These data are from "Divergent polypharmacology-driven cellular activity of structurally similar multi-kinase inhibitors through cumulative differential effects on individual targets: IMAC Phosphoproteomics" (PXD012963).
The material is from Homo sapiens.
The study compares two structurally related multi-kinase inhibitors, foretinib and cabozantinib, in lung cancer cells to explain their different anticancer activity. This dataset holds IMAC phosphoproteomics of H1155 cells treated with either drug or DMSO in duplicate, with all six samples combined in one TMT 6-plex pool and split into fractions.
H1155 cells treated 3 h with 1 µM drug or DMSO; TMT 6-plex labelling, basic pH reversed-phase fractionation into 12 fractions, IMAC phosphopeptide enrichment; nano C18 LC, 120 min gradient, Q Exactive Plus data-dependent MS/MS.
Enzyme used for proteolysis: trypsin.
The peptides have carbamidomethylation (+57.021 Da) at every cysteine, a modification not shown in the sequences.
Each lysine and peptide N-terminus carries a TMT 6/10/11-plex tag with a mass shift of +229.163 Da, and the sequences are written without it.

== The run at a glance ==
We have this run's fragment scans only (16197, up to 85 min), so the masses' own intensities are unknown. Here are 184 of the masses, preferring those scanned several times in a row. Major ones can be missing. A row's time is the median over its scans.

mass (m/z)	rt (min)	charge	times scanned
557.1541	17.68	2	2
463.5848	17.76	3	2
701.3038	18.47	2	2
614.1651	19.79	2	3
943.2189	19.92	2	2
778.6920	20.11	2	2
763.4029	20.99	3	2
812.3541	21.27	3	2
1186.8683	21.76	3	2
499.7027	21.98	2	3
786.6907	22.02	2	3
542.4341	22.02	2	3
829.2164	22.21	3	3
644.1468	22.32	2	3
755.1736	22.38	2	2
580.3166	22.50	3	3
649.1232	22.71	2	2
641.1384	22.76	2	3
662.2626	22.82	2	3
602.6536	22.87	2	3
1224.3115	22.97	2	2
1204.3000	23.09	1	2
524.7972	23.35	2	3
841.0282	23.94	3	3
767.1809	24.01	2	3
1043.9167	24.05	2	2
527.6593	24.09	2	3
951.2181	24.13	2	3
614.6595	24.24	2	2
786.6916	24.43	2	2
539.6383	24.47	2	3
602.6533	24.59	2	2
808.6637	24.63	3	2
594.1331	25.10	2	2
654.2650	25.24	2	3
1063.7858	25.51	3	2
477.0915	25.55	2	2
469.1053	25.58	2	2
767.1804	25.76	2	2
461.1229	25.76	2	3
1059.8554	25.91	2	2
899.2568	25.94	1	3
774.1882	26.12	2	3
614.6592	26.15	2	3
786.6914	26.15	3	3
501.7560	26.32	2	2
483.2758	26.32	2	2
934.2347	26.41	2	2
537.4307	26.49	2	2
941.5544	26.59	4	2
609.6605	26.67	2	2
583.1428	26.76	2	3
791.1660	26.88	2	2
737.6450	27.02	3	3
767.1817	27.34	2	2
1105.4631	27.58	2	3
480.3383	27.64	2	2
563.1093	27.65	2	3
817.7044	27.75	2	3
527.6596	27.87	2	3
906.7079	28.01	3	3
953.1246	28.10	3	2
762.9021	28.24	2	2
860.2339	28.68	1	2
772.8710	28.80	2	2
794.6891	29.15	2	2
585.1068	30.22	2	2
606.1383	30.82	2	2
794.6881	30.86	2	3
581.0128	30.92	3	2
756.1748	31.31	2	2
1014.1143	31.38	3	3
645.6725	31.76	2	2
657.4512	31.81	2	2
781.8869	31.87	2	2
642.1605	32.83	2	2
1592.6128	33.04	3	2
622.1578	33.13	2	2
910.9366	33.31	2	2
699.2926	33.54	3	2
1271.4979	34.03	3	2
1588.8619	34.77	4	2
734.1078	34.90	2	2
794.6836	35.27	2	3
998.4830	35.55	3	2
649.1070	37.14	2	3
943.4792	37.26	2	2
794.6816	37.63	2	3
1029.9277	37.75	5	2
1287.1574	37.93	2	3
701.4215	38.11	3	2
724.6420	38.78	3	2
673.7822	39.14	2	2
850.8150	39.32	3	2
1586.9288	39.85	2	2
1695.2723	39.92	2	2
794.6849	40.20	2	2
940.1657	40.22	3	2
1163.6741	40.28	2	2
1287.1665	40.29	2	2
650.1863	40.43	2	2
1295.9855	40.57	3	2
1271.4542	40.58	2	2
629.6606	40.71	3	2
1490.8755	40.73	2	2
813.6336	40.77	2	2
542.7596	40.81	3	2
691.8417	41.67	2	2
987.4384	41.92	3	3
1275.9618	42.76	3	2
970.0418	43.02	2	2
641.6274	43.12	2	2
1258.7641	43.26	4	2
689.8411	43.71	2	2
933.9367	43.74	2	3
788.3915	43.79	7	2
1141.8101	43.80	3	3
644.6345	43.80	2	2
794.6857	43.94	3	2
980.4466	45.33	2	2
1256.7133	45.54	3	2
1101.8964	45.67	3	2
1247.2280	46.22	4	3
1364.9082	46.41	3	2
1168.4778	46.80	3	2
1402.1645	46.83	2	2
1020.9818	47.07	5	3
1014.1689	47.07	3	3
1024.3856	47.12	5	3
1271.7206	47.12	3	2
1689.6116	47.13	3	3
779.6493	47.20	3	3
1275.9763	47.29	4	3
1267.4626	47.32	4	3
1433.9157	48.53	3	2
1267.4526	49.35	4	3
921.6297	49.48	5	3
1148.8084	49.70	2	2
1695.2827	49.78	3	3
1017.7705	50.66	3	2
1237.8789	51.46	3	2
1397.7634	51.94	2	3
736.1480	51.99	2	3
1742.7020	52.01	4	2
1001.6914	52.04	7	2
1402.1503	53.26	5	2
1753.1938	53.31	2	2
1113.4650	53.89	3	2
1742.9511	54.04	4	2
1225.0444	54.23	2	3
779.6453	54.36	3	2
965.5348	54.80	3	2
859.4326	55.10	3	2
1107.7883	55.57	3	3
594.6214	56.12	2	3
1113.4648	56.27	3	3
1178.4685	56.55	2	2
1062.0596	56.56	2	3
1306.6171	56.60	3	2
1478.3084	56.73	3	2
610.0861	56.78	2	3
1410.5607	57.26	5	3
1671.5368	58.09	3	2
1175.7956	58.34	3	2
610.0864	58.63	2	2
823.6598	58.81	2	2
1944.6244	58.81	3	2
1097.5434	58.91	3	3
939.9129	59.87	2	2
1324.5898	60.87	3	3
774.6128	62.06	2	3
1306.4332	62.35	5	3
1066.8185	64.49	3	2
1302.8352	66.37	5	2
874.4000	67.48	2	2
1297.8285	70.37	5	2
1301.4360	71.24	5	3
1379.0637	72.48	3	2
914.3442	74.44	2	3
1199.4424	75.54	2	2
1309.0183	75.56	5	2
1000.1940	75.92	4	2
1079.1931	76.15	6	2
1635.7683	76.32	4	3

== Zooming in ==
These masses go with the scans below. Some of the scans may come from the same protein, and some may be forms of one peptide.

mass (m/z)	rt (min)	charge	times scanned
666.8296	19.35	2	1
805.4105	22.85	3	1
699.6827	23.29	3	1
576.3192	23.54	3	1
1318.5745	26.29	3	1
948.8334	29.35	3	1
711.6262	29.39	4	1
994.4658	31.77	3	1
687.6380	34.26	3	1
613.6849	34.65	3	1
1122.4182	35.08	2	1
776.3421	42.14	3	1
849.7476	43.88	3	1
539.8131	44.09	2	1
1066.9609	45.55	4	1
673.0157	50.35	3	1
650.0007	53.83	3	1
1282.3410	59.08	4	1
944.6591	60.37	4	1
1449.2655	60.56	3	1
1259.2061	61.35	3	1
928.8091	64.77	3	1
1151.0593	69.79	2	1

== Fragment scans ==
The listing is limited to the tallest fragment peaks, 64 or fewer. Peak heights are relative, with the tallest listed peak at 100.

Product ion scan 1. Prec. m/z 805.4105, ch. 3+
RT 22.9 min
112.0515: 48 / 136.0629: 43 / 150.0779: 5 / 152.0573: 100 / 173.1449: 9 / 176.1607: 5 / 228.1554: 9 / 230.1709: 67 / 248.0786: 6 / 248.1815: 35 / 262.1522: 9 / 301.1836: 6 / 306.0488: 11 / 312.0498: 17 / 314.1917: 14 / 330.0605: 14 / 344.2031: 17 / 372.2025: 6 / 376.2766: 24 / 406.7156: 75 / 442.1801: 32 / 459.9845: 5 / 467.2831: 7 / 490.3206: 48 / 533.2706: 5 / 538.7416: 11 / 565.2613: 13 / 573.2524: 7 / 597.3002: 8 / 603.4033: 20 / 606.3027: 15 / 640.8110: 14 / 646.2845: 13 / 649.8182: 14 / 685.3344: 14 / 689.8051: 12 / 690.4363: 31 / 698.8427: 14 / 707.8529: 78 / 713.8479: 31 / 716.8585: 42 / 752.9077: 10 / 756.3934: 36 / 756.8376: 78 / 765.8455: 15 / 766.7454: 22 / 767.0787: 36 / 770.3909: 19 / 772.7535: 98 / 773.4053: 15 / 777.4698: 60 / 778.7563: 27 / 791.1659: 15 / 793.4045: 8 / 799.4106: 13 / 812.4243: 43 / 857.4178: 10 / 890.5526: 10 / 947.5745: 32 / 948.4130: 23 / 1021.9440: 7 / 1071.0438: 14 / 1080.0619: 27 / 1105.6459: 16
Annotation: {"y(1)+": 376.2766, "y(2)+": 490.3206, "y(3)+": 603.4033, "y(4)+": 690.4363, "y(5)+": 777.4698, "y(6)+": 890.5526, "y(7)+": 947.5745, "y(9)+": 1105.6459, "y(13)++": 752.9077, "b(4)++": 372.2025, "b(5)-H3PO4+": 812.4243, "b(5)-H3PO4++": 406.7156, "b(7)-H2O++": 538.7416, "b(9)-H3PO4++": 606.3027, "b(9)-H2O++": 646.2845, "b(10)-H3PO4++": 649.8182, "b(10)-H2O++": 689.8051, "b(11)-H3PO4++": 685.3344, "b(12)-H3PO4++": 713.8479, "b(13)-H3PO4++": 770.3909, "b(15)-H3PO4++": 857.4178, "precursor-H3PO4+++": 772.7535, "precursor-H2O+++": 799.4106, "cleaved tag": 230.1709}
Best candidate: NRENS(ph)PSSQSAGLSSINK
Estimated probability: 99%
Source protein: Zinc finger protein 106 (ZNF106, Q9H2Y7)

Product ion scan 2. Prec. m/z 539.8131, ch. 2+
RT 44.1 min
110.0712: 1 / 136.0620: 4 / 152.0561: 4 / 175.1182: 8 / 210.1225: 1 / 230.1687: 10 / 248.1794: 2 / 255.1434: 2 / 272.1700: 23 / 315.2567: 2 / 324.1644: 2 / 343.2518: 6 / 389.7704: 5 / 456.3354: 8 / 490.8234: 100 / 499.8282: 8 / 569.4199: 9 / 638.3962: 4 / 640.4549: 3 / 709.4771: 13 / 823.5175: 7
Annotation: {"y(1)+": 175.1182, "y(2)+": 272.1700, "b(1)+": 343.2518, "b(2)+": 456.3354, "b(3)+": 569.4199, "b(4)+": 640.4549, "y(2)-NH3+": 255.1434, "y(6)-H3PO4+": 638.3962, "b(5)-H3PO4+": 709.4771, "a(1)+": 315.2567, "precursor-H3PO4++": 490.8234, "cleaved tag": 230.1687}
Best candidate: LLLAS(ph)PR
Estimated probability: 95%
Source protein: Kinesin-like protein KIF26B (KIF26B, Q2KJY2) (or a close relative)

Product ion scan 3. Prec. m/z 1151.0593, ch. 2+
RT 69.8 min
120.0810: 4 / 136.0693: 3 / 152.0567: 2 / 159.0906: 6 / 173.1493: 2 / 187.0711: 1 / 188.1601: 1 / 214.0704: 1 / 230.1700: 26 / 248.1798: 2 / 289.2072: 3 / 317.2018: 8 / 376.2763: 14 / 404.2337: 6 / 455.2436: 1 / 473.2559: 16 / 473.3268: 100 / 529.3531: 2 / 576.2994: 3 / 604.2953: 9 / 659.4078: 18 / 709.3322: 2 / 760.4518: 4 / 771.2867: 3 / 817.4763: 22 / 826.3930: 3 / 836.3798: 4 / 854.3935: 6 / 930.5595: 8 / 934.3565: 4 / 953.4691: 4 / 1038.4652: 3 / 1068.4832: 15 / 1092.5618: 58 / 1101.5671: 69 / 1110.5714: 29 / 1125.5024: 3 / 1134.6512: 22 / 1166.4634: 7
Annotation: {"y(1)+": 376.2763, "y(2)+": 473.3268, "y(3)+": 659.4078, "y(4)+": 760.4518, "y(5)+": 817.4763, "y(6)+": 930.5595, "y(8)+": 1134.6512, "b(1)+": 317.2018, "b(2)+": 404.2337, "b(8)+": 1166.4634, "b(3)-H3PO4+": 473.2559, "b(4)-H3PO4+": 604.2953, "b(5)-H2O+": 771.2867, "b(6)-H3PO4+": 854.3935, "b(6)-H2O+": 934.3565, "b(8)-H3PO4+": 1068.4832, "b(9)-H3PO4+": 1125.5024, "a(1)+": 289.2072, "precursor-H3PO4++": 1101.5671, "Imm-F": 120.0810, "Imm-W": 159.0906, "cleaved tag": 230.1700}
Best candidate: SSS(ph)MSYVDGFIGTWPK via the M+1 peak
Estimated probability: 95%
Source protein: Calmodulin-regulated spectrin-associated protein 2 (CAMSAP2, Q08AD1)

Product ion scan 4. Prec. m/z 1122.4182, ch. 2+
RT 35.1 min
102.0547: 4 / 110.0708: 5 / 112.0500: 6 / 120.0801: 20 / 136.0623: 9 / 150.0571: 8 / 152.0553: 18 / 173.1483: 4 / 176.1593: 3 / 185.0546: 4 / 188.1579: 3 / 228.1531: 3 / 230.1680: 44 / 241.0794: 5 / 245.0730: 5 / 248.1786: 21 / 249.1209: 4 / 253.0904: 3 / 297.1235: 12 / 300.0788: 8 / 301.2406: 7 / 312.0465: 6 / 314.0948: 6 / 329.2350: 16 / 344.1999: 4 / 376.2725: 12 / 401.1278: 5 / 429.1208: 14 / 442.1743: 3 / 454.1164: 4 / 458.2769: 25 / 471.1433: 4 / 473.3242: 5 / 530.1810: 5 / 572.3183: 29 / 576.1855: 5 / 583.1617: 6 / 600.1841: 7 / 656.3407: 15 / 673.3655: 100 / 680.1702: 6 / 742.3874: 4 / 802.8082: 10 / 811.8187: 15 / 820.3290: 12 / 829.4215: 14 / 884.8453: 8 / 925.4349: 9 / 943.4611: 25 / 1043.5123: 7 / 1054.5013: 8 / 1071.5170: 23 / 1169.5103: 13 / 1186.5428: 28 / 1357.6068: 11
Annotation: {"y(1)+": 150.0571, "y(2)+": 297.1235, "b(1)+": 329.2350, "b(2)+": 458.2769, "b(3)+": 572.3183, "b(5)-CH4SO+": 742.3874, "b(6)-CH4SO+": 829.4215, "b(7)-CH4SO+": 943.4611, "b(8)-CH4SO+": 1071.5170, "b(9)-CH4SO+": 1186.5428, "b(11)-CH4SO+": 1357.6068, "a(1)+": 301.2406, "Imm-E": 102.0547, "Imm-F": 120.0801, "cleaved tag": 230.1680}
Best candidate: VENM(ox)SSNQDGNDS(ph)DEFM
Estimated probability: 55%
Alternatives: VENM(ox)SS(ph)NQDGNDSDEFM - 20%; VENM(ox)S(ph)SNQDGNDSDEFM - 15%
Too few site-determining ions to place the modification firmly.
Source protein: Coiled-coil domain-containing protein 25 (CCDC25, Q86WR0)

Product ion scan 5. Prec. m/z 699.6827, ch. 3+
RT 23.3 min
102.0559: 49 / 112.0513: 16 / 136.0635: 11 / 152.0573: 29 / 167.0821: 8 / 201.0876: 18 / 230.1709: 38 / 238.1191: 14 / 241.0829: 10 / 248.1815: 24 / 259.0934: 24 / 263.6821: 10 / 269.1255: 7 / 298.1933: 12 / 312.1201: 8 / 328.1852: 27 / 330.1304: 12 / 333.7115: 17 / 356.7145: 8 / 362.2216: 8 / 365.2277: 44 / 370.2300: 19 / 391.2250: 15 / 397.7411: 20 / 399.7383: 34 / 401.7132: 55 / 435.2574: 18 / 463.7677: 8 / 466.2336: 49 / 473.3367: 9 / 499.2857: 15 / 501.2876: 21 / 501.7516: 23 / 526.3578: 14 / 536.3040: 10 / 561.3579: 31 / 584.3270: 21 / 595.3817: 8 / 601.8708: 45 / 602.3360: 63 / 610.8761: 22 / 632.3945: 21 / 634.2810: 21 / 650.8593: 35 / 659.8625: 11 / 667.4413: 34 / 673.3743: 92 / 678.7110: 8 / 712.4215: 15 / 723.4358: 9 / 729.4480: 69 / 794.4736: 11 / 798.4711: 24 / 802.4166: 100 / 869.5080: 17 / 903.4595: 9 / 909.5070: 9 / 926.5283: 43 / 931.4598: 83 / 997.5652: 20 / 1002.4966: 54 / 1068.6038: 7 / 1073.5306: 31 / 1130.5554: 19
Annotation: {"y(3)+": 561.3579, "y(4)+": 632.3945, "y(5)+": 729.4480, "y(5)++": 365.2277, "b(3)+": 501.2876, "b(4)+": 602.3360, "b(5)+": 673.3743, "b(6)+": 802.4166, "b(7)+": 931.4598, "b(8)+": 1002.4966, "b(9)+": 1073.5306, "b(10)+": 1130.5554, "y(5)-NH3+": 712.4215, "y(5)-NH3++": 356.7145, "y(6)-H3PO4+": 798.4711, "y(6)-H3PO4++": 399.7383, "y(7)-H3PO4+": 869.5080, "y(7)-H3PO4++": 435.2574, "y(8)-H3PO4+": 926.5283, "y(8)-H3PO4++": 463.7677, "y(9)-H3PO4+": 997.5652, "y(9)-H3PO4++": 499.2857, "y(10)-H3PO4+": 1068.6038, "b(4)-H2O+": 584.3270, "a(7)+": 903.4595, "int(AE)": 201.0876, "int(EE-H2O)": 241.0829, "int(EE)": 259.0934, "int(AEE-H2O)": 312.1201, "int(AEE)": 330.1304, "int(PAK)": 526.3578, "Imm-E": 102.0559, "cleaved tag": 230.1709}
Best candidate: GDVTAEEAAGAS(ph)PAKAN
Estimated probability: 99%
Source protein: MARCKS-related protein (MARCKSL1, P49006)

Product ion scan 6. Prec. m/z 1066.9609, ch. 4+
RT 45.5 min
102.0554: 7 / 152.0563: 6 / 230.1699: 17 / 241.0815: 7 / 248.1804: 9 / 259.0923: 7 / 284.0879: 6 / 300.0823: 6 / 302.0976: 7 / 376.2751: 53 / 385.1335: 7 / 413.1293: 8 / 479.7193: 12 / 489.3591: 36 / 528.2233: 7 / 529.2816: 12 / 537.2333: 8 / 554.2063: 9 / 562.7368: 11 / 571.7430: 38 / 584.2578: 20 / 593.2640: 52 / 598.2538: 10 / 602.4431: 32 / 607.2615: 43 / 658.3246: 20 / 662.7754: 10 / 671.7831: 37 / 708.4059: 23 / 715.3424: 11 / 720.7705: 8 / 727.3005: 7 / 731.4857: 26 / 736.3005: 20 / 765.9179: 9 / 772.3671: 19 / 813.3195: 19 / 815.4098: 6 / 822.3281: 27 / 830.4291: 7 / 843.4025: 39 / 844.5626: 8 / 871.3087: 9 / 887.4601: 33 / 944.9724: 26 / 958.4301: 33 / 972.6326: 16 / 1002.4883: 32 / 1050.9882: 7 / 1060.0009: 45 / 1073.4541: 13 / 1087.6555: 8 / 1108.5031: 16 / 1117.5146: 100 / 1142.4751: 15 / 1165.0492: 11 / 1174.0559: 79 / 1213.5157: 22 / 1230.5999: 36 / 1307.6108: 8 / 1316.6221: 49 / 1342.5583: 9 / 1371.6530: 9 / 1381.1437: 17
Annotation: {"y(1)+": 376.2751, "y(2)+": 489.3591, "y(3)+": 602.4431, "y(4)+": 731.4857, "y(5)+": 844.5626, "y(6)+": 972.6326, "y(7)+": 1087.6555, "y(10)++": 708.4059, "y(11)++": 765.9179, "y(13)++": 887.4601, "y(14)++": 944.9724, "y(15)++": 1002.4883, "y(16)++": 1060.0009, "y(17)++": 1117.5146, "y(18)++": 1174.0559, "y(19)++": 1230.5999, "y(21)++": 1316.6221, "y(22)++": 1381.1437, "y(16)-H2O++": 1050.9882, "y(17)-H2O++": 1108.5031, "y(18)-H2O++": 1165.0492, "y(21)-H2O++": 1307.6108, "int(EE-H2O)": 241.0815, "int(EE)": 259.0923, "int(ADD)": 302.0976, "Imm-E": 102.0554, "cleaved tag": 230.1699}
Best candidate: M(ox)ES(ph)EGGADDSAEEGDLLDDDDNEDRGDDQLELIK
Estimated probability: 95%
Source protein: Heterogeneous nuclear ribonucleoproteins C1/C2 (HNRNPC, P07910)

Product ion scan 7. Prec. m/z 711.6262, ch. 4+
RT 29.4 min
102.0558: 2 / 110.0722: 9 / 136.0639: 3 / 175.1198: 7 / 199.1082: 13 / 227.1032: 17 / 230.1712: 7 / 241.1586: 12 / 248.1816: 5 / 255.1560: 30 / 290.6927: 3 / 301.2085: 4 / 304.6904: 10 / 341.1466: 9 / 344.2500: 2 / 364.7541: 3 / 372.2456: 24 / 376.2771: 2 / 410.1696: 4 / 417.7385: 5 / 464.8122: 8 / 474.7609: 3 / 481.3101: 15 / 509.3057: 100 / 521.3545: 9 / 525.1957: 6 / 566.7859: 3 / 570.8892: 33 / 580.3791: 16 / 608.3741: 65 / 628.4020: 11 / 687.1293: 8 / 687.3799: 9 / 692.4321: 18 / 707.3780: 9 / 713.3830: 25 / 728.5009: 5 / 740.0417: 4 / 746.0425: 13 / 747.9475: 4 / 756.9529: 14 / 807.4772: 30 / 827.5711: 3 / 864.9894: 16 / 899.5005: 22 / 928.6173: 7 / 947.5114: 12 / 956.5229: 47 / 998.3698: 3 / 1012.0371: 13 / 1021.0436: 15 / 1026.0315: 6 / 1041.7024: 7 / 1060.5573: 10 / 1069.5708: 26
Annotation: {"y(1)+": 175.1198, "y(4)+": 728.5009, "y(4)++": 364.7541, "y(5)+": 827.5711, "y(6)+": 928.6173, "y(6)++": 464.8122, "y(7)+": 1041.7024, "y(7)++": 521.3545, "y(8)++": 570.8892, "y(9)++": 628.4020, "y(10)++": 692.4321, "y(11)++": 756.9529, "y(12)++": 807.4772, "y(13)++": 864.9894, "y(17)+++": 746.0425, "b(1)+": 301.2085, "b(2)+": 372.2456, "b(3)+": 509.3057, "b(3)++": 255.1560, "b(4)+": 608.3741, "b(4)++": 304.6904, "b(6)++": 417.7385, "b(7)++": 474.7609, "y(11)-H2O++": 747.9475, "y(14)-H3PO4++": 899.5005, "y(15)-H3PO4++": 956.5229, "y(16)-H3PO4++": 1021.0436, "y(17)-H3PO4++": 1069.5708, "b(9)-H3PO4++": 566.7859, "a(2)+": 344.2500, "a(3)+": 481.3101, "a(4)+": 580.3791, "precursor-H3PO4++++": 687.1293, "int(PE-CO)": 199.1082, "int(PE)": 227.1032, "int(PEN)": 341.1466, "Imm-E": 102.0558, "Imm-H": 110.0722, "cleaved tag": 230.1712, "precursor-H3PO4++++ isotope": 687.3799}
Best candidate: AAHVPENS(ph)DTEQDVLTVKPVR
Estimated probability: 99%
Source protein: Zinc finger protein 106 (ZNF106, Q9H2Y7)

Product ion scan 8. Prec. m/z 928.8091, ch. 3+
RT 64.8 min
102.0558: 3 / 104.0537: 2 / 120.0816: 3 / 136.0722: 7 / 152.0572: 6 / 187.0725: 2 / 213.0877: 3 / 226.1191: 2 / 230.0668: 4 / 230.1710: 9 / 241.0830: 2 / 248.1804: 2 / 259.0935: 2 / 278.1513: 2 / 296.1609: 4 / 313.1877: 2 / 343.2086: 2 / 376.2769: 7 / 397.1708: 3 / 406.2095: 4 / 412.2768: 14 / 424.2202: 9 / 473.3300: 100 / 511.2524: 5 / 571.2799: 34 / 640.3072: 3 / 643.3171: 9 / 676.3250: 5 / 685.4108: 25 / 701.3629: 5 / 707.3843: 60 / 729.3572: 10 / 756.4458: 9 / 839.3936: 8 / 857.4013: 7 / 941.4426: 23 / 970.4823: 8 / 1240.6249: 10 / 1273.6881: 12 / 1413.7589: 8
Annotation: {"y(1)+": 376.2769, "y(2)+": 473.3300, "y(4)+": 685.4108, "y(4)++": 343.2086, "y(5)+": 756.4458, "y(11)+": 1413.7589, "y(11)++": 707.3843, "b(1)+": 397.1708, "b(5)+": 857.4013, "b(6)+": 970.4823, "b(9)+": 1240.6249, "b(2)-H3PO4+": 412.2768, "b(4)-H2O+": 676.3250, "b(5)-H2O+": 839.3936, "b(10)-H3PO4+": 1273.6881, "int(PD)": 213.0877, "int(PPT-H2O)": 278.1513, "int(PPT)": 296.1609, "int(PPTQ)": 424.2202, "int(PPTQS)": 511.2524, "Imm-M": 104.0537, "Imm-F": 120.0816, "cleaved tag": 230.1710}
Best candidate: S(ph)LPSYLNGVMPPTQSFAPDPK
Estimated probability: 98%
Source protein: ERBB receptor feedback inhibitor 1 (ERRFI1, Q9UJM3)

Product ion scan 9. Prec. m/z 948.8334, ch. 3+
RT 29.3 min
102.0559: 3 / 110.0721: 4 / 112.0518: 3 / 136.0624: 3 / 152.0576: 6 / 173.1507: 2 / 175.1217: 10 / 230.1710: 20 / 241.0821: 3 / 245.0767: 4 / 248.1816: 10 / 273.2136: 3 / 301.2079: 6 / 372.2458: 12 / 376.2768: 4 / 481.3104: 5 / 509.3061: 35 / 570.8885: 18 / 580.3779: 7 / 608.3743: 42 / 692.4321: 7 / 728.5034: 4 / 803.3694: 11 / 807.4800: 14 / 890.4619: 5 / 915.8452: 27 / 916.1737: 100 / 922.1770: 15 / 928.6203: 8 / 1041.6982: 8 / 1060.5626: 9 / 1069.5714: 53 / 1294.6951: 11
Annotation: {"y(1)+": 175.1217, "y(4)+": 728.5034, "y(6)+": 928.6203, "y(7)+": 1041.6982, "y(8)++": 570.8885, "y(10)++": 692.4321, "y(12)++": 807.4800, "b(1)+": 301.2079, "b(2)+": 372.2458, "b(3)+": 509.3061, "b(4)+": 608.3743, "y(17)-H3PO4++": 1069.5714, "b(13)-H3PO4++": 803.3694, "a(1)+": 273.2136, "a(3)+": 481.3104, "a(4)+": 580.3779, "precursor-H3PO4+++": 915.8452, "Imm-E": 102.0559, "Imm-H": 110.0721, "cleaved tag": 230.1710, "precursor-H3PO4+++ isotope": 916.1737}
Best candidate: AAHVPENS(ph)DTEQDVLTVKPVR via the M+1 peak
Estimated probability: 95%
Source protein: Zinc finger protein 106 (ZNF106, Q9H2Y7)

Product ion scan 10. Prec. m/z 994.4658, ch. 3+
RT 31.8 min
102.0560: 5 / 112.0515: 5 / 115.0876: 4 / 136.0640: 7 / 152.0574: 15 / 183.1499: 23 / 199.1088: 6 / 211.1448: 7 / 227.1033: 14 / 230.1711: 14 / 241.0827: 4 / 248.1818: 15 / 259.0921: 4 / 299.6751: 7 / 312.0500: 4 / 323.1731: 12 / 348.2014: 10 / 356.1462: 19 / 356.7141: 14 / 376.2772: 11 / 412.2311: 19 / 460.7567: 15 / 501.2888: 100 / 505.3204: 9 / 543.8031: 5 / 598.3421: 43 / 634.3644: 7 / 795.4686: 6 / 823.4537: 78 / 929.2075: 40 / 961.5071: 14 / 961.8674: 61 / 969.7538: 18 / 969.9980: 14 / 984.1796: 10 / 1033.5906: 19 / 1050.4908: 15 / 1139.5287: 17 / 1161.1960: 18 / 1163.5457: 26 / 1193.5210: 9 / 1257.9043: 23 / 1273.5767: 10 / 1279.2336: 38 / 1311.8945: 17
Annotation: {"b(3)+": 501.2888, "b(4)+": 598.3421, "b(6)+": 823.4537, "b(8)+": 1033.5906, "y(2)-H2O+": 227.1033, "int(PPQ)": 323.1731, "int(PEE)": 356.1462, "Imm-E": 102.0560, "cleaved tag": 230.1711}
Best candidate: VGDPPQPLPEEPM(ox)EVQGAERAS(ph)PEP
Estimated probability: 60%
Alternatives: something else - 40%
Source protein: Large proline-rich protein BAG6 (BAG6, P46379), if the peptide is right

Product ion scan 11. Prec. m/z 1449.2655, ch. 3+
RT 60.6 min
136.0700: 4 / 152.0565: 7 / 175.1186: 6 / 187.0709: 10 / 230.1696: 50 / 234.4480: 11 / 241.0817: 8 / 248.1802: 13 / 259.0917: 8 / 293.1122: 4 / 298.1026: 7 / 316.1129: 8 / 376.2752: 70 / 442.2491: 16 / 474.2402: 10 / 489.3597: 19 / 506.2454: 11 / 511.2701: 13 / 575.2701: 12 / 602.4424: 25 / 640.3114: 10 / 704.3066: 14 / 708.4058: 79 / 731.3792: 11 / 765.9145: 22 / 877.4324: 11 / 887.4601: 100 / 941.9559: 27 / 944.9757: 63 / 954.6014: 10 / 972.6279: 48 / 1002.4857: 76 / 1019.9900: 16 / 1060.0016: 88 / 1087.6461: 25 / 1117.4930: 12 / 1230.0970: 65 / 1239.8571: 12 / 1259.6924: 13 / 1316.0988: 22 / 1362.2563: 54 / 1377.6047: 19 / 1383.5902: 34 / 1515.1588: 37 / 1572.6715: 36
Annotation: {"y(1)+": 376.2752, "y(2)+": 489.3597, "y(3)+": 602.4424, "y(6)+": 972.6279, "y(7)+": 1087.6461, "y(9)+": 1259.6924, "y(10)++": 708.4058, "y(11)++": 765.9145, "y(13)++": 887.4601, "y(14)++": 944.9757, "y(15)++": 1002.4857, "y(16)++": 1060.0016, "b(2)+": 506.2454, "b(2)-CH4SO+": 442.2491, "b(3)-H3PO4+": 575.2701, "b(4)-H3PO4+": 704.3066, "int(EG)": 187.0709, "int(EE-H2O)": 241.0817, "int(EE)": 259.0917, "int(EEG-H2O)": 298.1026, "int(EEG)": 316.1129, "cleaved tag": 230.1696}
Best candidate: M(ox)ES(ph)EGGADDS(ph)AEEGDLLDDDDNEDRGDDQLELIK via the M+1 peak
Estimated probability: 90%
Source protein: Heterogeneous nuclear ribonucleoproteins C1/C2 (HNRNPC, P07910)

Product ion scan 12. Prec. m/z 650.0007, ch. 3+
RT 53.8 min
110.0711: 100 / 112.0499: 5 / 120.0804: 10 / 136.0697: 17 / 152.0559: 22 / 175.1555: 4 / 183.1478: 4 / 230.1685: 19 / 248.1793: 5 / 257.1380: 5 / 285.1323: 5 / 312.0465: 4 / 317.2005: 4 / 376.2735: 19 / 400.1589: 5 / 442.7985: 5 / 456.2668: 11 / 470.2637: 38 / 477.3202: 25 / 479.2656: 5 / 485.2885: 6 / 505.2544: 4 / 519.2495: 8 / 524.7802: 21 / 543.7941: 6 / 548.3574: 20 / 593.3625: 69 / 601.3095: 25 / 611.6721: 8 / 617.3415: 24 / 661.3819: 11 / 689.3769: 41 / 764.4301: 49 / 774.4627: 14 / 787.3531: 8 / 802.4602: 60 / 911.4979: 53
Annotation: {"y(1)+": 376.2735, "y(2)+": 477.3202, "y(3)+": 548.3574, "y(5)+": 764.4301, "y(6)+": 911.4979, "y(7)++": 524.7802, "b(1)+": 317.2005, "b(5)+": 787.3531, "b(7)++": 519.2495, "b(3)-H3PO4+": 485.2885, "b(5)-H3PO4+": 689.3769, "b(6)-H3PO4+": 802.4602, "b(7)-H3PO4++": 470.2637, "b(8)-H3PO4++": 543.7941, "b(9)-H3PO4++": 601.3095, "precursor-H3PO4+++": 617.3415, "int(HF-CO)": 257.1380, "int(HF)": 285.1323, "int(HFD)": 400.1589, "Imm-H": 110.0711, "Imm-F": 120.0804, "cleaved tag": 230.1685}
Best candidate: SVS(ph)GFLHFDTATK
Estimated probability: 90%
Alternatives: S(ph)VSGFLHFDTATK - 5%
Too few site-determining ions to place the modification firmly.
Source protein: Nuclear pore complex protein Nup205 (NUP205, Q92621)

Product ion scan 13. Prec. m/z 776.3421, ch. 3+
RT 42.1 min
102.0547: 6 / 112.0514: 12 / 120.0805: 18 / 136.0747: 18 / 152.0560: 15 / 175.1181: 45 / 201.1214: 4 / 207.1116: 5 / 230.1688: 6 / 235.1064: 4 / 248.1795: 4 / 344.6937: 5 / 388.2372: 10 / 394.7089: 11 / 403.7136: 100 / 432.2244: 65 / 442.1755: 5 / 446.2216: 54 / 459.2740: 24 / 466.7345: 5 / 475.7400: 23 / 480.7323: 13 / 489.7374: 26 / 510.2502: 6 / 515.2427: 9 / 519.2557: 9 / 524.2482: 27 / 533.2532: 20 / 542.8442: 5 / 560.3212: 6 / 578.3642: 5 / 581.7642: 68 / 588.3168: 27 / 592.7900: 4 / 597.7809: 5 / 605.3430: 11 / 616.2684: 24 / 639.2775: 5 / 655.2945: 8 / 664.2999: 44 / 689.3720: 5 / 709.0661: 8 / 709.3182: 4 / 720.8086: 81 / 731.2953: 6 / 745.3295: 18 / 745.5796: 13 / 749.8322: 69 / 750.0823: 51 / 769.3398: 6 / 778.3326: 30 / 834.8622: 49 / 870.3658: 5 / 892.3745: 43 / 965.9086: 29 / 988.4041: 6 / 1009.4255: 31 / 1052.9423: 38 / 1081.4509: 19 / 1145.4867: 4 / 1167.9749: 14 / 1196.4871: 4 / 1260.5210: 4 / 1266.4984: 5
Annotation: {"y(1)+": 175.1181, "y(4)+": 616.2684, "y(5)+": 731.2953, "y(8)++": 581.7642, "y(9)++": 639.2775, "y(10)++": 720.8086, "y(12)++": 834.8622, "y(13)++": 892.3745, "y(14)++": 965.9086, "y(6)-NH3+": 870.3658, "y(8)-NH3+": 1145.4867, "y(9)-NH3+": 1260.5210, "Imm-F": 120.0805, "Imm-Y": 136.0747, "cleaved tag": 230.1688}
Best candidate: S(ph)FDLDYDFQRDYYDR
Estimated probability: 99%
Source protein: Heterogeneous nuclear ribonucleoproteins C1/C2 (HNRNPC, P07910)

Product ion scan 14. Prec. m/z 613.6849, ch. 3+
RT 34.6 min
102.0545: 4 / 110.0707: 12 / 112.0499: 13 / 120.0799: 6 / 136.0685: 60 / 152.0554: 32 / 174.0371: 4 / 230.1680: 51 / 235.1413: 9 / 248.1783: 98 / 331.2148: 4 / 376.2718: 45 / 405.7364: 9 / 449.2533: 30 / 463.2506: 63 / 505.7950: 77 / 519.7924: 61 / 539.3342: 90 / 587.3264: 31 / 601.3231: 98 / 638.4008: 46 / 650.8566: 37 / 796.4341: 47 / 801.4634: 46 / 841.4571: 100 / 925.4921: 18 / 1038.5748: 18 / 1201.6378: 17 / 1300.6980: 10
Annotation: {"y(1)+": 376.2718, "y(2)+": 539.3342, "y(3)+": 638.4008, "y(4)+": 801.4634, "b(5)+": 1038.5748, "b(5)++": 519.7924, "b(6)+": 1201.6378, "b(6)++": 601.3231, "b(7)+": 1300.6980, "b(7)++": 650.8566, "cleaved tag": 230.1680}
Best candidate: GQS(ph)VKYVYK
Estimated probability: 95%
Source protein: RAB6A-GEF complex partner protein 2 (RGP1, Q92546)

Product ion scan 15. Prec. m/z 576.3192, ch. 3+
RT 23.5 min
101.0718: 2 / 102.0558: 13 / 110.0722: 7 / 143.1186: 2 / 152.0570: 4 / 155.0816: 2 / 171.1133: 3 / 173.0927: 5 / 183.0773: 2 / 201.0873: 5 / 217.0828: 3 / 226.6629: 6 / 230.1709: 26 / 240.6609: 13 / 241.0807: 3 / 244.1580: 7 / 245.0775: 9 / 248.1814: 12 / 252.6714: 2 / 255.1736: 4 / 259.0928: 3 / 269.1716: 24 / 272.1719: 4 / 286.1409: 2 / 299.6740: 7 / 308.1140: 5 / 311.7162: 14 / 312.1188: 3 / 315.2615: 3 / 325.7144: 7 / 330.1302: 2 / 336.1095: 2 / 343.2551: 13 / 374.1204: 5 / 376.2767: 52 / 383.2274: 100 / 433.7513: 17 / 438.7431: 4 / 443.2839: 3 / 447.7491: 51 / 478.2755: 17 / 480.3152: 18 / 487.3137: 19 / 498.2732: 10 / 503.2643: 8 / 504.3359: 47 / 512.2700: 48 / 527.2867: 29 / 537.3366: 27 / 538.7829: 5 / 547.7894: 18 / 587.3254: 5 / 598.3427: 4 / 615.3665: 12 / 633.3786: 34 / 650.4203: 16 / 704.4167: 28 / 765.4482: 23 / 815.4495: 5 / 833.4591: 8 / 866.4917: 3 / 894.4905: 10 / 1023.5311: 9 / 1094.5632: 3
Annotation: {"y(1)+": 376.2767, "y(2)+": 504.3359, "y(2)++": 252.6714, "y(3)+": 633.3786, "y(4)+": 704.4167, "y(5)+": 833.4591, "b(1)+": 343.2551, "b(2)+": 480.3152, "b(2)++": 240.6609, "b(3)+": 537.3366, "b(3)++": 269.1716, "b(4)+": 650.4203, "b(4)++": 325.7144, "b(5)+": 765.4482, "b(5)++": 383.2274, "b(6)+": 894.4905, "b(6)++": 447.7491, "b(7)+": 1023.5311, "b(7)++": 512.2700, "b(8)+": 1094.5632, "b(8)++": 547.7894, "y(2)-NH3+": 487.3137, "y(2)-NH3++": 244.1580, "y(3)-H2O+": 615.3665, "y(5)-H2O+": 815.4495, "b(6)-H2O++": 438.7431, "b(7)-H2O++": 503.2643, "b(8)-H2O++": 538.7829, "a(1)+": 315.2615, "a(6)+": 866.4917, "int(GL-CO)": 143.1186, "int(GL)": 171.1133, "int(EA-CO)": 173.0927, "int(EA-H2O)": 183.0773, "int(EA)": 201.0873, "int(DE-CO)": 217.0828, "int(EE-H2O)": 241.0807, "int(DE)": 245.0775, "int(EE)": 259.0928, "int(GLD)": 286.1409, "int(EEA-H2O)": 312.1188, "int(EEA)": 330.1302, "int(DEE)": 374.1204, "Imm-Q": 101.0718, "Imm-E": 102.0558, "Imm-H": 110.0722, "cleaved tag": 230.1709}
Best candidate: LHGLDEEAEQK
Estimated probability: 99%
Source protein: DNA replication licensing factor MCM4 (MCM4, P33991)

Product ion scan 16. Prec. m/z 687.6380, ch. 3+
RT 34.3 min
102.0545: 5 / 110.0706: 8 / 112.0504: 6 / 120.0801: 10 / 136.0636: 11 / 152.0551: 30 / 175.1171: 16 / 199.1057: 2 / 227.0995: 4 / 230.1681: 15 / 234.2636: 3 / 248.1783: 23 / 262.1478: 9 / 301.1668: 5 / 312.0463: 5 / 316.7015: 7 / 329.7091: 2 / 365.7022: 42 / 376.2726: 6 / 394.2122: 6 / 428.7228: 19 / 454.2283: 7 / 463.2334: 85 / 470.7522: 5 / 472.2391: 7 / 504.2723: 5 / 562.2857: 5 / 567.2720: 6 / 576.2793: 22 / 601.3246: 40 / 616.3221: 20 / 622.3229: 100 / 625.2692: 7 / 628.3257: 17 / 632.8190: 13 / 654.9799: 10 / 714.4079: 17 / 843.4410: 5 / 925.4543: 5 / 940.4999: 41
Annotation: {"y(1)+": 175.1171, "y(4)+": 504.2723, "y(5)+": 601.3246, "y(5)++": 301.1668, "y(6)+": 714.4079, "y(7)+": 843.4410, "y(8)+": 940.4999, "y(8)++": 470.7522, "b(5)++": 365.7022, "b(6)++": 394.2122, "b(7)-H3PO4++": 428.7228, "b(10)-H3PO4++": 625.2692, "precursor-H3PO4+++": 654.9799, "Imm-E": 102.0545, "cleaved tag": 230.1681}
Best candidate: RATGDGS(ph)S(ph)PELPSLER
Estimated probability: 99%
Source protein: Zinc finger protein 106 (ZNF106, Q9H2Y7)

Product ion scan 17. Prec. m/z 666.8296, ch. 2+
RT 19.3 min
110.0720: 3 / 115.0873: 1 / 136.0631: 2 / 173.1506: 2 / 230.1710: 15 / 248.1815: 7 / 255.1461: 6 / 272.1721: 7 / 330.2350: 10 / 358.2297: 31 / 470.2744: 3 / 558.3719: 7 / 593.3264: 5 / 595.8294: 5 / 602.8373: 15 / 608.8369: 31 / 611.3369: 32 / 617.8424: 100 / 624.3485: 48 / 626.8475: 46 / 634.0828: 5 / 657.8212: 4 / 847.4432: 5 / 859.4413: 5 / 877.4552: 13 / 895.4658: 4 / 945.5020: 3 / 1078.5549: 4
Annotation: {"y(2)+": 272.1721, "y(4)+": 470.2744, "y(6)+": 624.3485, "b(1)+": 358.2297, "y(2)-NH3+": 255.1461, "y(9)-H3PO4+": 877.4552, "b(4)-H3PO4+": 611.3369, "a(1)+": 330.2350, "precursor-H3PO4++": 617.8424, "precursor-H2O++": 657.8212, "cleaved tag": 230.1710}
Best candidate: QPSS(ph)PGPTPR
Estimated probability: 75%
Alternatives: QPS(ph)SPGPTPR - 15%
Too few site-determining ions to place the modification firmly.
Source protein: Alpha-1-syntrophin (SNTA1, Q13424)

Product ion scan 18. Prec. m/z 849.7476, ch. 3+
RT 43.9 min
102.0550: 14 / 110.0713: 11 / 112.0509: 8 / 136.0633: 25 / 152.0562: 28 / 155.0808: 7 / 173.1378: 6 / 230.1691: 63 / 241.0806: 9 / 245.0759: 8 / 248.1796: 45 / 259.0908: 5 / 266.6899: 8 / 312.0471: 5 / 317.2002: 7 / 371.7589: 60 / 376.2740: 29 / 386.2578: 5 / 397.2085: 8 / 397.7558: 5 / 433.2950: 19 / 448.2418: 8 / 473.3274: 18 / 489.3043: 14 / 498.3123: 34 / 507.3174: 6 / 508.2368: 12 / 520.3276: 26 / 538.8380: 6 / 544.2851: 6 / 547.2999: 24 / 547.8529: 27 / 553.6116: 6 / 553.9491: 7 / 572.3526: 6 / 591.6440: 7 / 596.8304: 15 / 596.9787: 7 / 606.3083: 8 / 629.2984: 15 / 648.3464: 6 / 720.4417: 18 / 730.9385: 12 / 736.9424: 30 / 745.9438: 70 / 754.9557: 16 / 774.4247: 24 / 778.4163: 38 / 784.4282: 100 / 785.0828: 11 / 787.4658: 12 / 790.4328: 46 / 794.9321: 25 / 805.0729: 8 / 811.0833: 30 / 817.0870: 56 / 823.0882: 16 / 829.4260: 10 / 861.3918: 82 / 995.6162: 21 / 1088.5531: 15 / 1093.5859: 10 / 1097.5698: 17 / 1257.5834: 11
Annotation: {"y(1)+": 376.2740, "y(2)++": 266.6899, "y(4)++": 371.7589, "y(7)+": 1093.5859, "y(7)++": 547.2999, "y(8)++": 596.8304, "y(12)++": 794.9321, "b(1)+": 317.2002, "b(2)+": 448.2418, "b(4)+": 606.3083, "y(7)-H3PO4+": 995.6162, "y(7)-H3PO4++": 498.3123, "y(12)-H3PO4++": 745.9438, "b(7)-H3PO4+": 861.3918, "b(11)-H3PO4+": 1257.5834, "precursor-H3PO4+++": 817.0870, "int(PGLE)": 397.2085, "Imm-E": 102.0550, "cleaved tag": 230.1691}
Best candidate: SMGTGDT(ph)PGLEVPSS(ph)PLRK
Estimated probability: 80%
Alternatives: SMGTGDT(ph)PGLEVPS(ph)SPLRK - 15%
Too few site-determining ions to place the modification firmly.
Source protein: Zinc finger C3HC-type protein 1 (ZC3HC1, Q86WB0)

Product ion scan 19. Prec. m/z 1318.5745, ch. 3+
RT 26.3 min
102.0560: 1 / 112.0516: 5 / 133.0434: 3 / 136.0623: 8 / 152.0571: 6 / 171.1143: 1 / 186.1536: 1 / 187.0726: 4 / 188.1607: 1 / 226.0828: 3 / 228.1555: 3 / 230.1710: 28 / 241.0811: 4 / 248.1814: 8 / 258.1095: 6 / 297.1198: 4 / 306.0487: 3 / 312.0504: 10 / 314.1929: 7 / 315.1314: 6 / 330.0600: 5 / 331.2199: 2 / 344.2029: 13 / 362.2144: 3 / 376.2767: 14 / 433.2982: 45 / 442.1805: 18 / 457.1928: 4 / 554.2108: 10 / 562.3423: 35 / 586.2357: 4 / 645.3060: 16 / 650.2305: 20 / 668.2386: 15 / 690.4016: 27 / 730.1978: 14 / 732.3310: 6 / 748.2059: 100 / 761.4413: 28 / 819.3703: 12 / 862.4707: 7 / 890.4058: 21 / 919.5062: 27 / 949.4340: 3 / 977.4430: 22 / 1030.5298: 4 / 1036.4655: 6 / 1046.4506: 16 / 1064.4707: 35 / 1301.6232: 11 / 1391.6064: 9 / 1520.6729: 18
Annotation: {"y(1)+": 376.2767, "y(2)+": 433.2982, "y(3)+": 562.3423, "y(4)+": 690.4016, "y(5)+": 761.4413, "y(7)+": 919.5062, "b(5)+": 645.3060, "b(6)+": 732.3310, "b(7)+": 819.3703, "b(8)+": 890.4058, "b(9)+": 977.4430, "b(10)+": 1064.4707, "b(13)+": 1391.6064, "b(14)+": 1520.6729, "y(8)-H2O+": 1030.5298, "b(10)-H2O+": 1046.4506, "a(1)+": 331.2199, "int(IG)": 171.1143, "int(GE)": 187.0726, "int(EQ)": 258.1095, "int(EQG-H2O)": 297.1198, "int(EQG)": 315.1314, "int(PTEE)": 457.1928, "int(PTEEE)": 586.2357, "Imm-E": 102.0560, "Imm-C(cam)": 133.0434, "cleaved tag": 230.1710}
Best candidate: EGGGDSSASSPTEEEQEQGEIGACS(ph)DEGTAQEGK via the M+2 peak
Estimated probability: 65%
Alternatives: EGGGDSSASSPTEEEQEQ(deam)GEIGACS(ph)DEGTAQEGK via the M+1 peak - 5%; EGGGDSSASSPTEEEQ(deam)EQGEIGACS(ph)DEGTAQEGK via the M+1 peak - 5%; something else - 25%
Either deamidation, or the instrument picked a heavier isotope.
Source protein: MARCKS-related protein (MARCKSL1, P49006), if the peptide is right

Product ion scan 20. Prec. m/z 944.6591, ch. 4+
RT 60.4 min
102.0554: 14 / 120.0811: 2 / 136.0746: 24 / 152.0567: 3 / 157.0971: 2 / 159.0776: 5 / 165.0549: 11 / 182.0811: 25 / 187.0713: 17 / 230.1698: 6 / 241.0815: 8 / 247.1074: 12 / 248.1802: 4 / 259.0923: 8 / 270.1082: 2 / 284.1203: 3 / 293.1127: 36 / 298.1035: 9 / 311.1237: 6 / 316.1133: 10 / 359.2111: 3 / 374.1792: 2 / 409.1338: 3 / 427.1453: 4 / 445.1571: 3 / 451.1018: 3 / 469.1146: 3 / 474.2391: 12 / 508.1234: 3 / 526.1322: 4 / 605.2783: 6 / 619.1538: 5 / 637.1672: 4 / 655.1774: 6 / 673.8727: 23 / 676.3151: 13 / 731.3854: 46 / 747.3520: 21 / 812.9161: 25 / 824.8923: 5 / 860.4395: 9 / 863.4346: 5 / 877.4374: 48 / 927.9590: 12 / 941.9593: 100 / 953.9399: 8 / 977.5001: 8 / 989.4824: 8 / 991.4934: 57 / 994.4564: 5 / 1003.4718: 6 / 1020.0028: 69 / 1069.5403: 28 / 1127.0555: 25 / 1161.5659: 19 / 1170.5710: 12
Annotation: {"y(1)+": 182.0811, "y(2)+": 311.1237, "b(1)+": 359.2111, "b(2)+": 474.2391, "b(3)+": 605.2783, "b(4)+": 676.3151, "b(5)+": 747.3520, "b(6)+": 860.4395, "b(7)+": 989.4824, "b(8)++": 673.8727, "b(9)++": 731.3854, "b(10)++": 812.9161, "b(11)++": 877.4374, "b(12)++": 941.9593, "b(13)++": 991.4934, "b(14)++": 1020.0028, "b(15)++": 1069.5403, "b(16)++": 1127.0555, "y(2)-H2O+": 293.1127, "b(17)-H3PO4++": 1161.5659, "int(VG)": 157.0971, "int(EG-CO)": 159.0776, "int(EG)": 187.0713, "int(EE-H2O)": 241.0815, "int(EE)": 259.0923, "int(EGE-H2O)": 298.1035, "int(EGE)": 316.1133, "int(EGEE)": 445.1571, "Imm-E": 102.0554, "Imm-Y": 136.0746, "cleaved tag": 230.1698}
Best candidate: EDMAALEKDYEEVGVDS(ph)VEGEGEEEGEEY via the M+1 peak
Estimated probability: 99%
Source protein: Tubulin alpha-1B chain (TUBA1B, P68363) (or a close relative)

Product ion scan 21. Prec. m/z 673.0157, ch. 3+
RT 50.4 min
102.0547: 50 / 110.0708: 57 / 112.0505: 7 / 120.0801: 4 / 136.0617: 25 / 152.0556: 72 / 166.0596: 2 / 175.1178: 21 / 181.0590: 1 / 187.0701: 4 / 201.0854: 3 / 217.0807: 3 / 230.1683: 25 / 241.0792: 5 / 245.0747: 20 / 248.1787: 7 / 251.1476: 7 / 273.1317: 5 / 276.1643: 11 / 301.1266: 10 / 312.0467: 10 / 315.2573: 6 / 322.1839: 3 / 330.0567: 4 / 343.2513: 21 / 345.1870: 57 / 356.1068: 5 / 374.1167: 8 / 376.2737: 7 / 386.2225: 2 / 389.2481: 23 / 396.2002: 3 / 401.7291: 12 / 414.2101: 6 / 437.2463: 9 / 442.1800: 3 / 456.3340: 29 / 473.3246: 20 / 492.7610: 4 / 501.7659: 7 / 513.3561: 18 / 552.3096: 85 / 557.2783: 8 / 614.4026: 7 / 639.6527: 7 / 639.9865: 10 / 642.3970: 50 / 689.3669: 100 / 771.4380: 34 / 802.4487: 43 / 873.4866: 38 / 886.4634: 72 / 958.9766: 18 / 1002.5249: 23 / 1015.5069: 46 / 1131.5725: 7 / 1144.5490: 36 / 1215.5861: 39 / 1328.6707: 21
Annotation: {"y(1)+": 175.1178, "y(2)+": 276.1643, "y(3)+": 389.2481, "y(4)+": 552.3096, "y(5)+": 689.3669, "y(5)++": 345.1870, "y(6)+": 802.4487, "y(6)++": 401.7291, "y(7)+": 873.4866, "y(7)++": 437.2463, "y(8)+": 1002.5249, "y(8)++": 501.7659, "y(9)+": 1131.5725, "b(1)+": 343.2513, "b(2)+": 456.3340, "b(3)+": 513.3561, "b(4)+": 642.3970, "b(5)+": 771.4380, "b(6)+": 886.4634, "b(7)+": 1015.5069, "b(8)+": 1144.5490, "b(9)+": 1215.5861, "b(10)+": 1328.6707, "y(8)-H2O++": 492.7610, "y(9)-H2O++": 557.2783, "a(1)+": 315.2573, "a(4)+": 614.4026, "int(GE)": 187.0701, "int(EA)": 201.0854, "int(ED-CO)": 217.0807, "int(ED)": 245.0747, "int(LH)": 251.1476, "int(HY-CO)": 273.1317, "int(HY)": 301.1266, "int(ALH)": 322.1839, "int(EED-H2O)": 356.1068, "int(EED)": 374.1167, "int(LHY)": 414.2101, "Imm-E": 102.0547, "Imm-H": 110.0708, "cleaved tag": 230.1683}
Best candidate: LLGEEDEEALHYLTR
Estimated probability: 99%
Source protein: Protein SET (SET, Q01105)

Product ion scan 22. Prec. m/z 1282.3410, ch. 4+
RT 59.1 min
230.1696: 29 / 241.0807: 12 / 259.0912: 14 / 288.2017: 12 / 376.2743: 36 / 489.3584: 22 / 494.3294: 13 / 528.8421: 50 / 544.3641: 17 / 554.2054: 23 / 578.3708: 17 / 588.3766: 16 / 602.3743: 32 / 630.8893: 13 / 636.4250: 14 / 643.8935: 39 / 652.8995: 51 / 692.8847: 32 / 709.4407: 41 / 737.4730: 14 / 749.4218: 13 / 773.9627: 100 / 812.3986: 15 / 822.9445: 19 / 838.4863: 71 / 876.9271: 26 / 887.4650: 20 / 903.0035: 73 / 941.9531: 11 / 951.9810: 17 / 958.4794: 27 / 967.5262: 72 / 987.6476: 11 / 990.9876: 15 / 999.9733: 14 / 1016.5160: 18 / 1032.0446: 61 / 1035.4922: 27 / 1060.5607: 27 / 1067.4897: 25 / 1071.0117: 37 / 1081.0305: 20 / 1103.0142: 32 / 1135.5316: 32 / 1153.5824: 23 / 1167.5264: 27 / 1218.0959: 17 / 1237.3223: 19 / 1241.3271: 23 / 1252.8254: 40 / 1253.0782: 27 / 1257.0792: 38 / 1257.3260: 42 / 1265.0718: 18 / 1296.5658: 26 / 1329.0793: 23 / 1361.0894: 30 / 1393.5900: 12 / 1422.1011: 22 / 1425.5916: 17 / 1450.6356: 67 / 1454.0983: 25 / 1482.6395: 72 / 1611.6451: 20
Annotation: {"y(1)+": 376.2743, "y(3)+": 578.3708, "y(11)++": 812.3986, "y(12)++": 876.9271, "y(15)++": 1067.4897, "y(16)++": 1103.0142, "y(17)++": 1167.5264, "y(19)++": 1296.5658, "y(20)++": 1361.0894, "y(21)++": 1425.5916, "y(22)++": 1454.0983, "y(23)++": 1482.6395, "y(25)++": 1611.6451, "b(5)+": 987.6476, "b(5)++": 494.3294, "b(10)++": 822.9445, "b(11)++": 887.4650, "b(12)++": 951.9810, "b(13)++": 1016.5160, "b(14)++": 1081.0305, "y(15)-CH4SO++": 1035.4922, "y(16)-CH4SO++": 1071.0117, "y(17)-CH4SO++": 1135.5316, "y(23)-CH4SO++": 1450.6356, "b(6)-H3PO4++": 528.8421, "b(7)-H3PO4++": 602.3743, "b(8)-H3PO4++": 652.8995, "b(8)-H2O++": 692.8847, "b(9)-H3PO4++": 709.4407, "b(9)-H2O++": 749.4218, "b(10)-H3PO4++": 773.9627, "b(11)-H3PO4++": 838.4863, "b(12)-H3PO4++": 903.0035, "b(13)-H3PO4++": 967.5262, "b(14)-H3PO4++": 1032.0446, "b(15)-H3PO4++": 1060.5607, "b(17)-H3PO4++": 1153.5824, "b(18)-H3PO4++": 1218.0959, "precursor-H3PO4++++": 1257.3260, "int(EE-H2O)": 241.0807, "int(EE)": 259.0912, "cleaved tag": 230.1696}
Best candidate: KISSLS(ph)FTLEEEEEGGEEEEEAAM(ox)YEEEMEREEITTK via the M+2 peak
Estimated probability: 80%
Alternatives: KISSLS(ph)FTLEEEEEGGEEEEEAAMYEEEM(ox)EREEITTK via the M+2 peak - 15%
Too few site-determining ions to place the modification firmly.
Source protein: Protein FAM50A (FAM50A, Q14320)

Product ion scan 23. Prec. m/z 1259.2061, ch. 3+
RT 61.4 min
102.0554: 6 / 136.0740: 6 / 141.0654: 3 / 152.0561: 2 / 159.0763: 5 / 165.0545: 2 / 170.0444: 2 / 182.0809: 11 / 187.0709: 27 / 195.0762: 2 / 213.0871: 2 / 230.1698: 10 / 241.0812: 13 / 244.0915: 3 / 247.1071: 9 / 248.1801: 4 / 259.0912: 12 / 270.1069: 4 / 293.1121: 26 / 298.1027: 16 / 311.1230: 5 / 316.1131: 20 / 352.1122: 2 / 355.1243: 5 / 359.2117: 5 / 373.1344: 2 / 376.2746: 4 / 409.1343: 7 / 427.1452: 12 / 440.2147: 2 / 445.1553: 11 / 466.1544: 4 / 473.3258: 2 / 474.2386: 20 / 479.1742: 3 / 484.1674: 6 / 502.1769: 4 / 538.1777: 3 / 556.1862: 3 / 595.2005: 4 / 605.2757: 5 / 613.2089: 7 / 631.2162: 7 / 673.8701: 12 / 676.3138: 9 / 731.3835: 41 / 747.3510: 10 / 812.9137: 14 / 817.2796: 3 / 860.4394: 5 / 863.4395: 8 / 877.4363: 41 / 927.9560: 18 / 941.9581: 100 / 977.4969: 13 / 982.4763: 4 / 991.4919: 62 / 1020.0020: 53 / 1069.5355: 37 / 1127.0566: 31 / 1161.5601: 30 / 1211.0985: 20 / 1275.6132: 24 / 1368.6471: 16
Annotation: {"y(1)+": 182.0809, "y(2)+": 311.1230, "b(1)+": 359.2117, "b(2)+": 474.2386, "b(3)+": 605.2757, "b(4)+": 676.3138, "b(5)+": 747.3510, "b(6)+": 860.4394, "b(8)++": 673.8701, "b(9)++": 731.3835, "b(10)++": 812.9137, "b(11)++": 877.4363, "b(12)++": 941.9581, "b(13)++": 991.4919, "b(14)++": 1020.0020, "b(15)++": 1069.5355, "b(16)++": 1127.0566, "y(2)-H2O+": 293.1121, "y(4)-H2O+": 479.1742, "b(17)-H3PO4++": 1161.5601, "b(18)-H3PO4++": 1211.0985, "b(19)-H3PO4++": 1275.6132, "b(21)-H3PO4++": 1368.6471, "int(EG-CO)": 159.0763, "int(EG)": 187.0709, "int(EE-H2O)": 241.0812, "int(GEG)": 244.0915, "int(EE)": 259.0912, "int(EGE-H2O)": 298.1027, "int(EGE)": 316.1131, "int(EGEG)": 373.1344, "int(EGEE)": 445.1553, "Imm-E": 102.0554, "Imm-Y": 136.0740, "cleaved tag": 230.1698}
Best candidate: EDMAALEKDYEEVGVDS(ph)VEGEGEEEGEEY via the M+1 peak
Estimated probability: 99%
Source protein: Tubulin alpha-1B chain (TUBA1B, P68363) (or a close relative)

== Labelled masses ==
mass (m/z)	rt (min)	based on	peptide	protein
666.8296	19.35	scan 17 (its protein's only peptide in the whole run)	QPSS(ph)PGPTPR (site uncertain)	SNTA1 (rests on one peptide)
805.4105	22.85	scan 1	NRENS(ph)PSSQSAGLSSINK	ZNF106
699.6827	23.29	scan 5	GDVTAEEAAGAS(ph)PAKAN	MARCKSL1
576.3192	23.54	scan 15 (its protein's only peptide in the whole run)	LHGLDEEAEQK	MCM4 (rests on one peptide)
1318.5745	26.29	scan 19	EGGGDSSASSPTEEEQEQGEIGACS(ph)DEGTAQEGK via the M+2 peak (uncertain)	MARCKSL1, if the peptide is right
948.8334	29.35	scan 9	AAHVPENS(ph)DTEQDVLTVKPVR via the M+1 peak	ZNF106
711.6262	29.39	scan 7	AAHVPENS(ph)DTEQDVLTVKPVR	ZNF106
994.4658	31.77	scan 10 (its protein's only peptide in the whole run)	VGDPPQPLPEEPM(ox)EVQGAERAS(ph)PEP (uncertain)	BAG6, if the peptide is right (rests on one peptide)
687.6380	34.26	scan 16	RATGDGS(ph)S(ph)PELPSLER	ZNF106
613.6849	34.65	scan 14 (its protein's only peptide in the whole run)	GQS(ph)VKYVYK	RGP1 (rests on one peptide)
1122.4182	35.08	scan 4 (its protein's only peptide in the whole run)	VENM(ox)SSNQDGNDS(ph)DEFM (site uncertain)	CCDC25 (rests on one peptide)
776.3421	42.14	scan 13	S(ph)FDLDYDFQRDYYDR	HNRNPC
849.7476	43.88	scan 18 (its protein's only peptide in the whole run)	SMGTGDT(ph)PGLEVPSS(ph)PLRK (site uncertain)	ZC3HC1 (rests on one peptide)
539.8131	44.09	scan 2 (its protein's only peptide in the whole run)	LLLAS(ph)PR	KIF26B (or a close relative) (rests on one peptide)
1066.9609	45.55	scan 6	M(ox)ES(ph)EGGADDSAEEGDLLDDDDNEDRGDDQLELIK	HNRNPC
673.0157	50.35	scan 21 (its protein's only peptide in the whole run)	LLGEEDEEALHYLTR	SET (rests on one peptide)
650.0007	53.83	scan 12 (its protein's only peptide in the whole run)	SVS(ph)GFLHFDTATK (site uncertain)	NUP205 (rests on one peptide)
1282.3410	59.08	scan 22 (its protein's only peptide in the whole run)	KISSLS(ph)FTLEEEEEGGEEEEEAAM(ox)YEEEMEREEITTK via the M+2 peak (site uncertain)	FAM50A (rests on one peptide)
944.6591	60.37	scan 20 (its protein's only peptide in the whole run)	EDMAALEKDYEEVGVDS(ph)VEGEGEEEGEEY via the M+1 peak	TUBA1B (or a close relative) (rests on one peptide)
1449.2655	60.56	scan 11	M(ox)ES(ph)EGGADDS(ph)AEEGDLLDDDDNEDRGDDQLELIK via the M+1 peak	HNRNPC
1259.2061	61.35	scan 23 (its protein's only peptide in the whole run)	EDMAALEKDYEEVGVDS(ph)VEGEGEEEGEEY via the M+1 peak	TUBA1B (or a close relative) (rests on one peptide)
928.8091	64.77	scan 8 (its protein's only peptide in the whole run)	S(ph)LPSYLNGVMPPTQSFAPDPK	ERRFI1 (rests on one peptide)
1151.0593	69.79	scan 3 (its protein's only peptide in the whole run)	SSS(ph)MSYVDGFIGTWPK via the M+1 peak	CAMSAP2 (rests on one peptide)

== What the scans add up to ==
- Scans 1, 7, 9 and 16: 3 peptides of Zinc finger protein 106 (ZNF106, Q9H2Y7). These scans cover residues 1019-1034, 1275-1292 and 1363-1383 of its 1883 residues.
- Scans 6, 11 and 13: 2 peptides of Heterogeneous nuclear ribonucleoproteins C1/C2 (HNRNPC, P07910). These scans cover residues 121-135 and 251-284 of its 306 residues.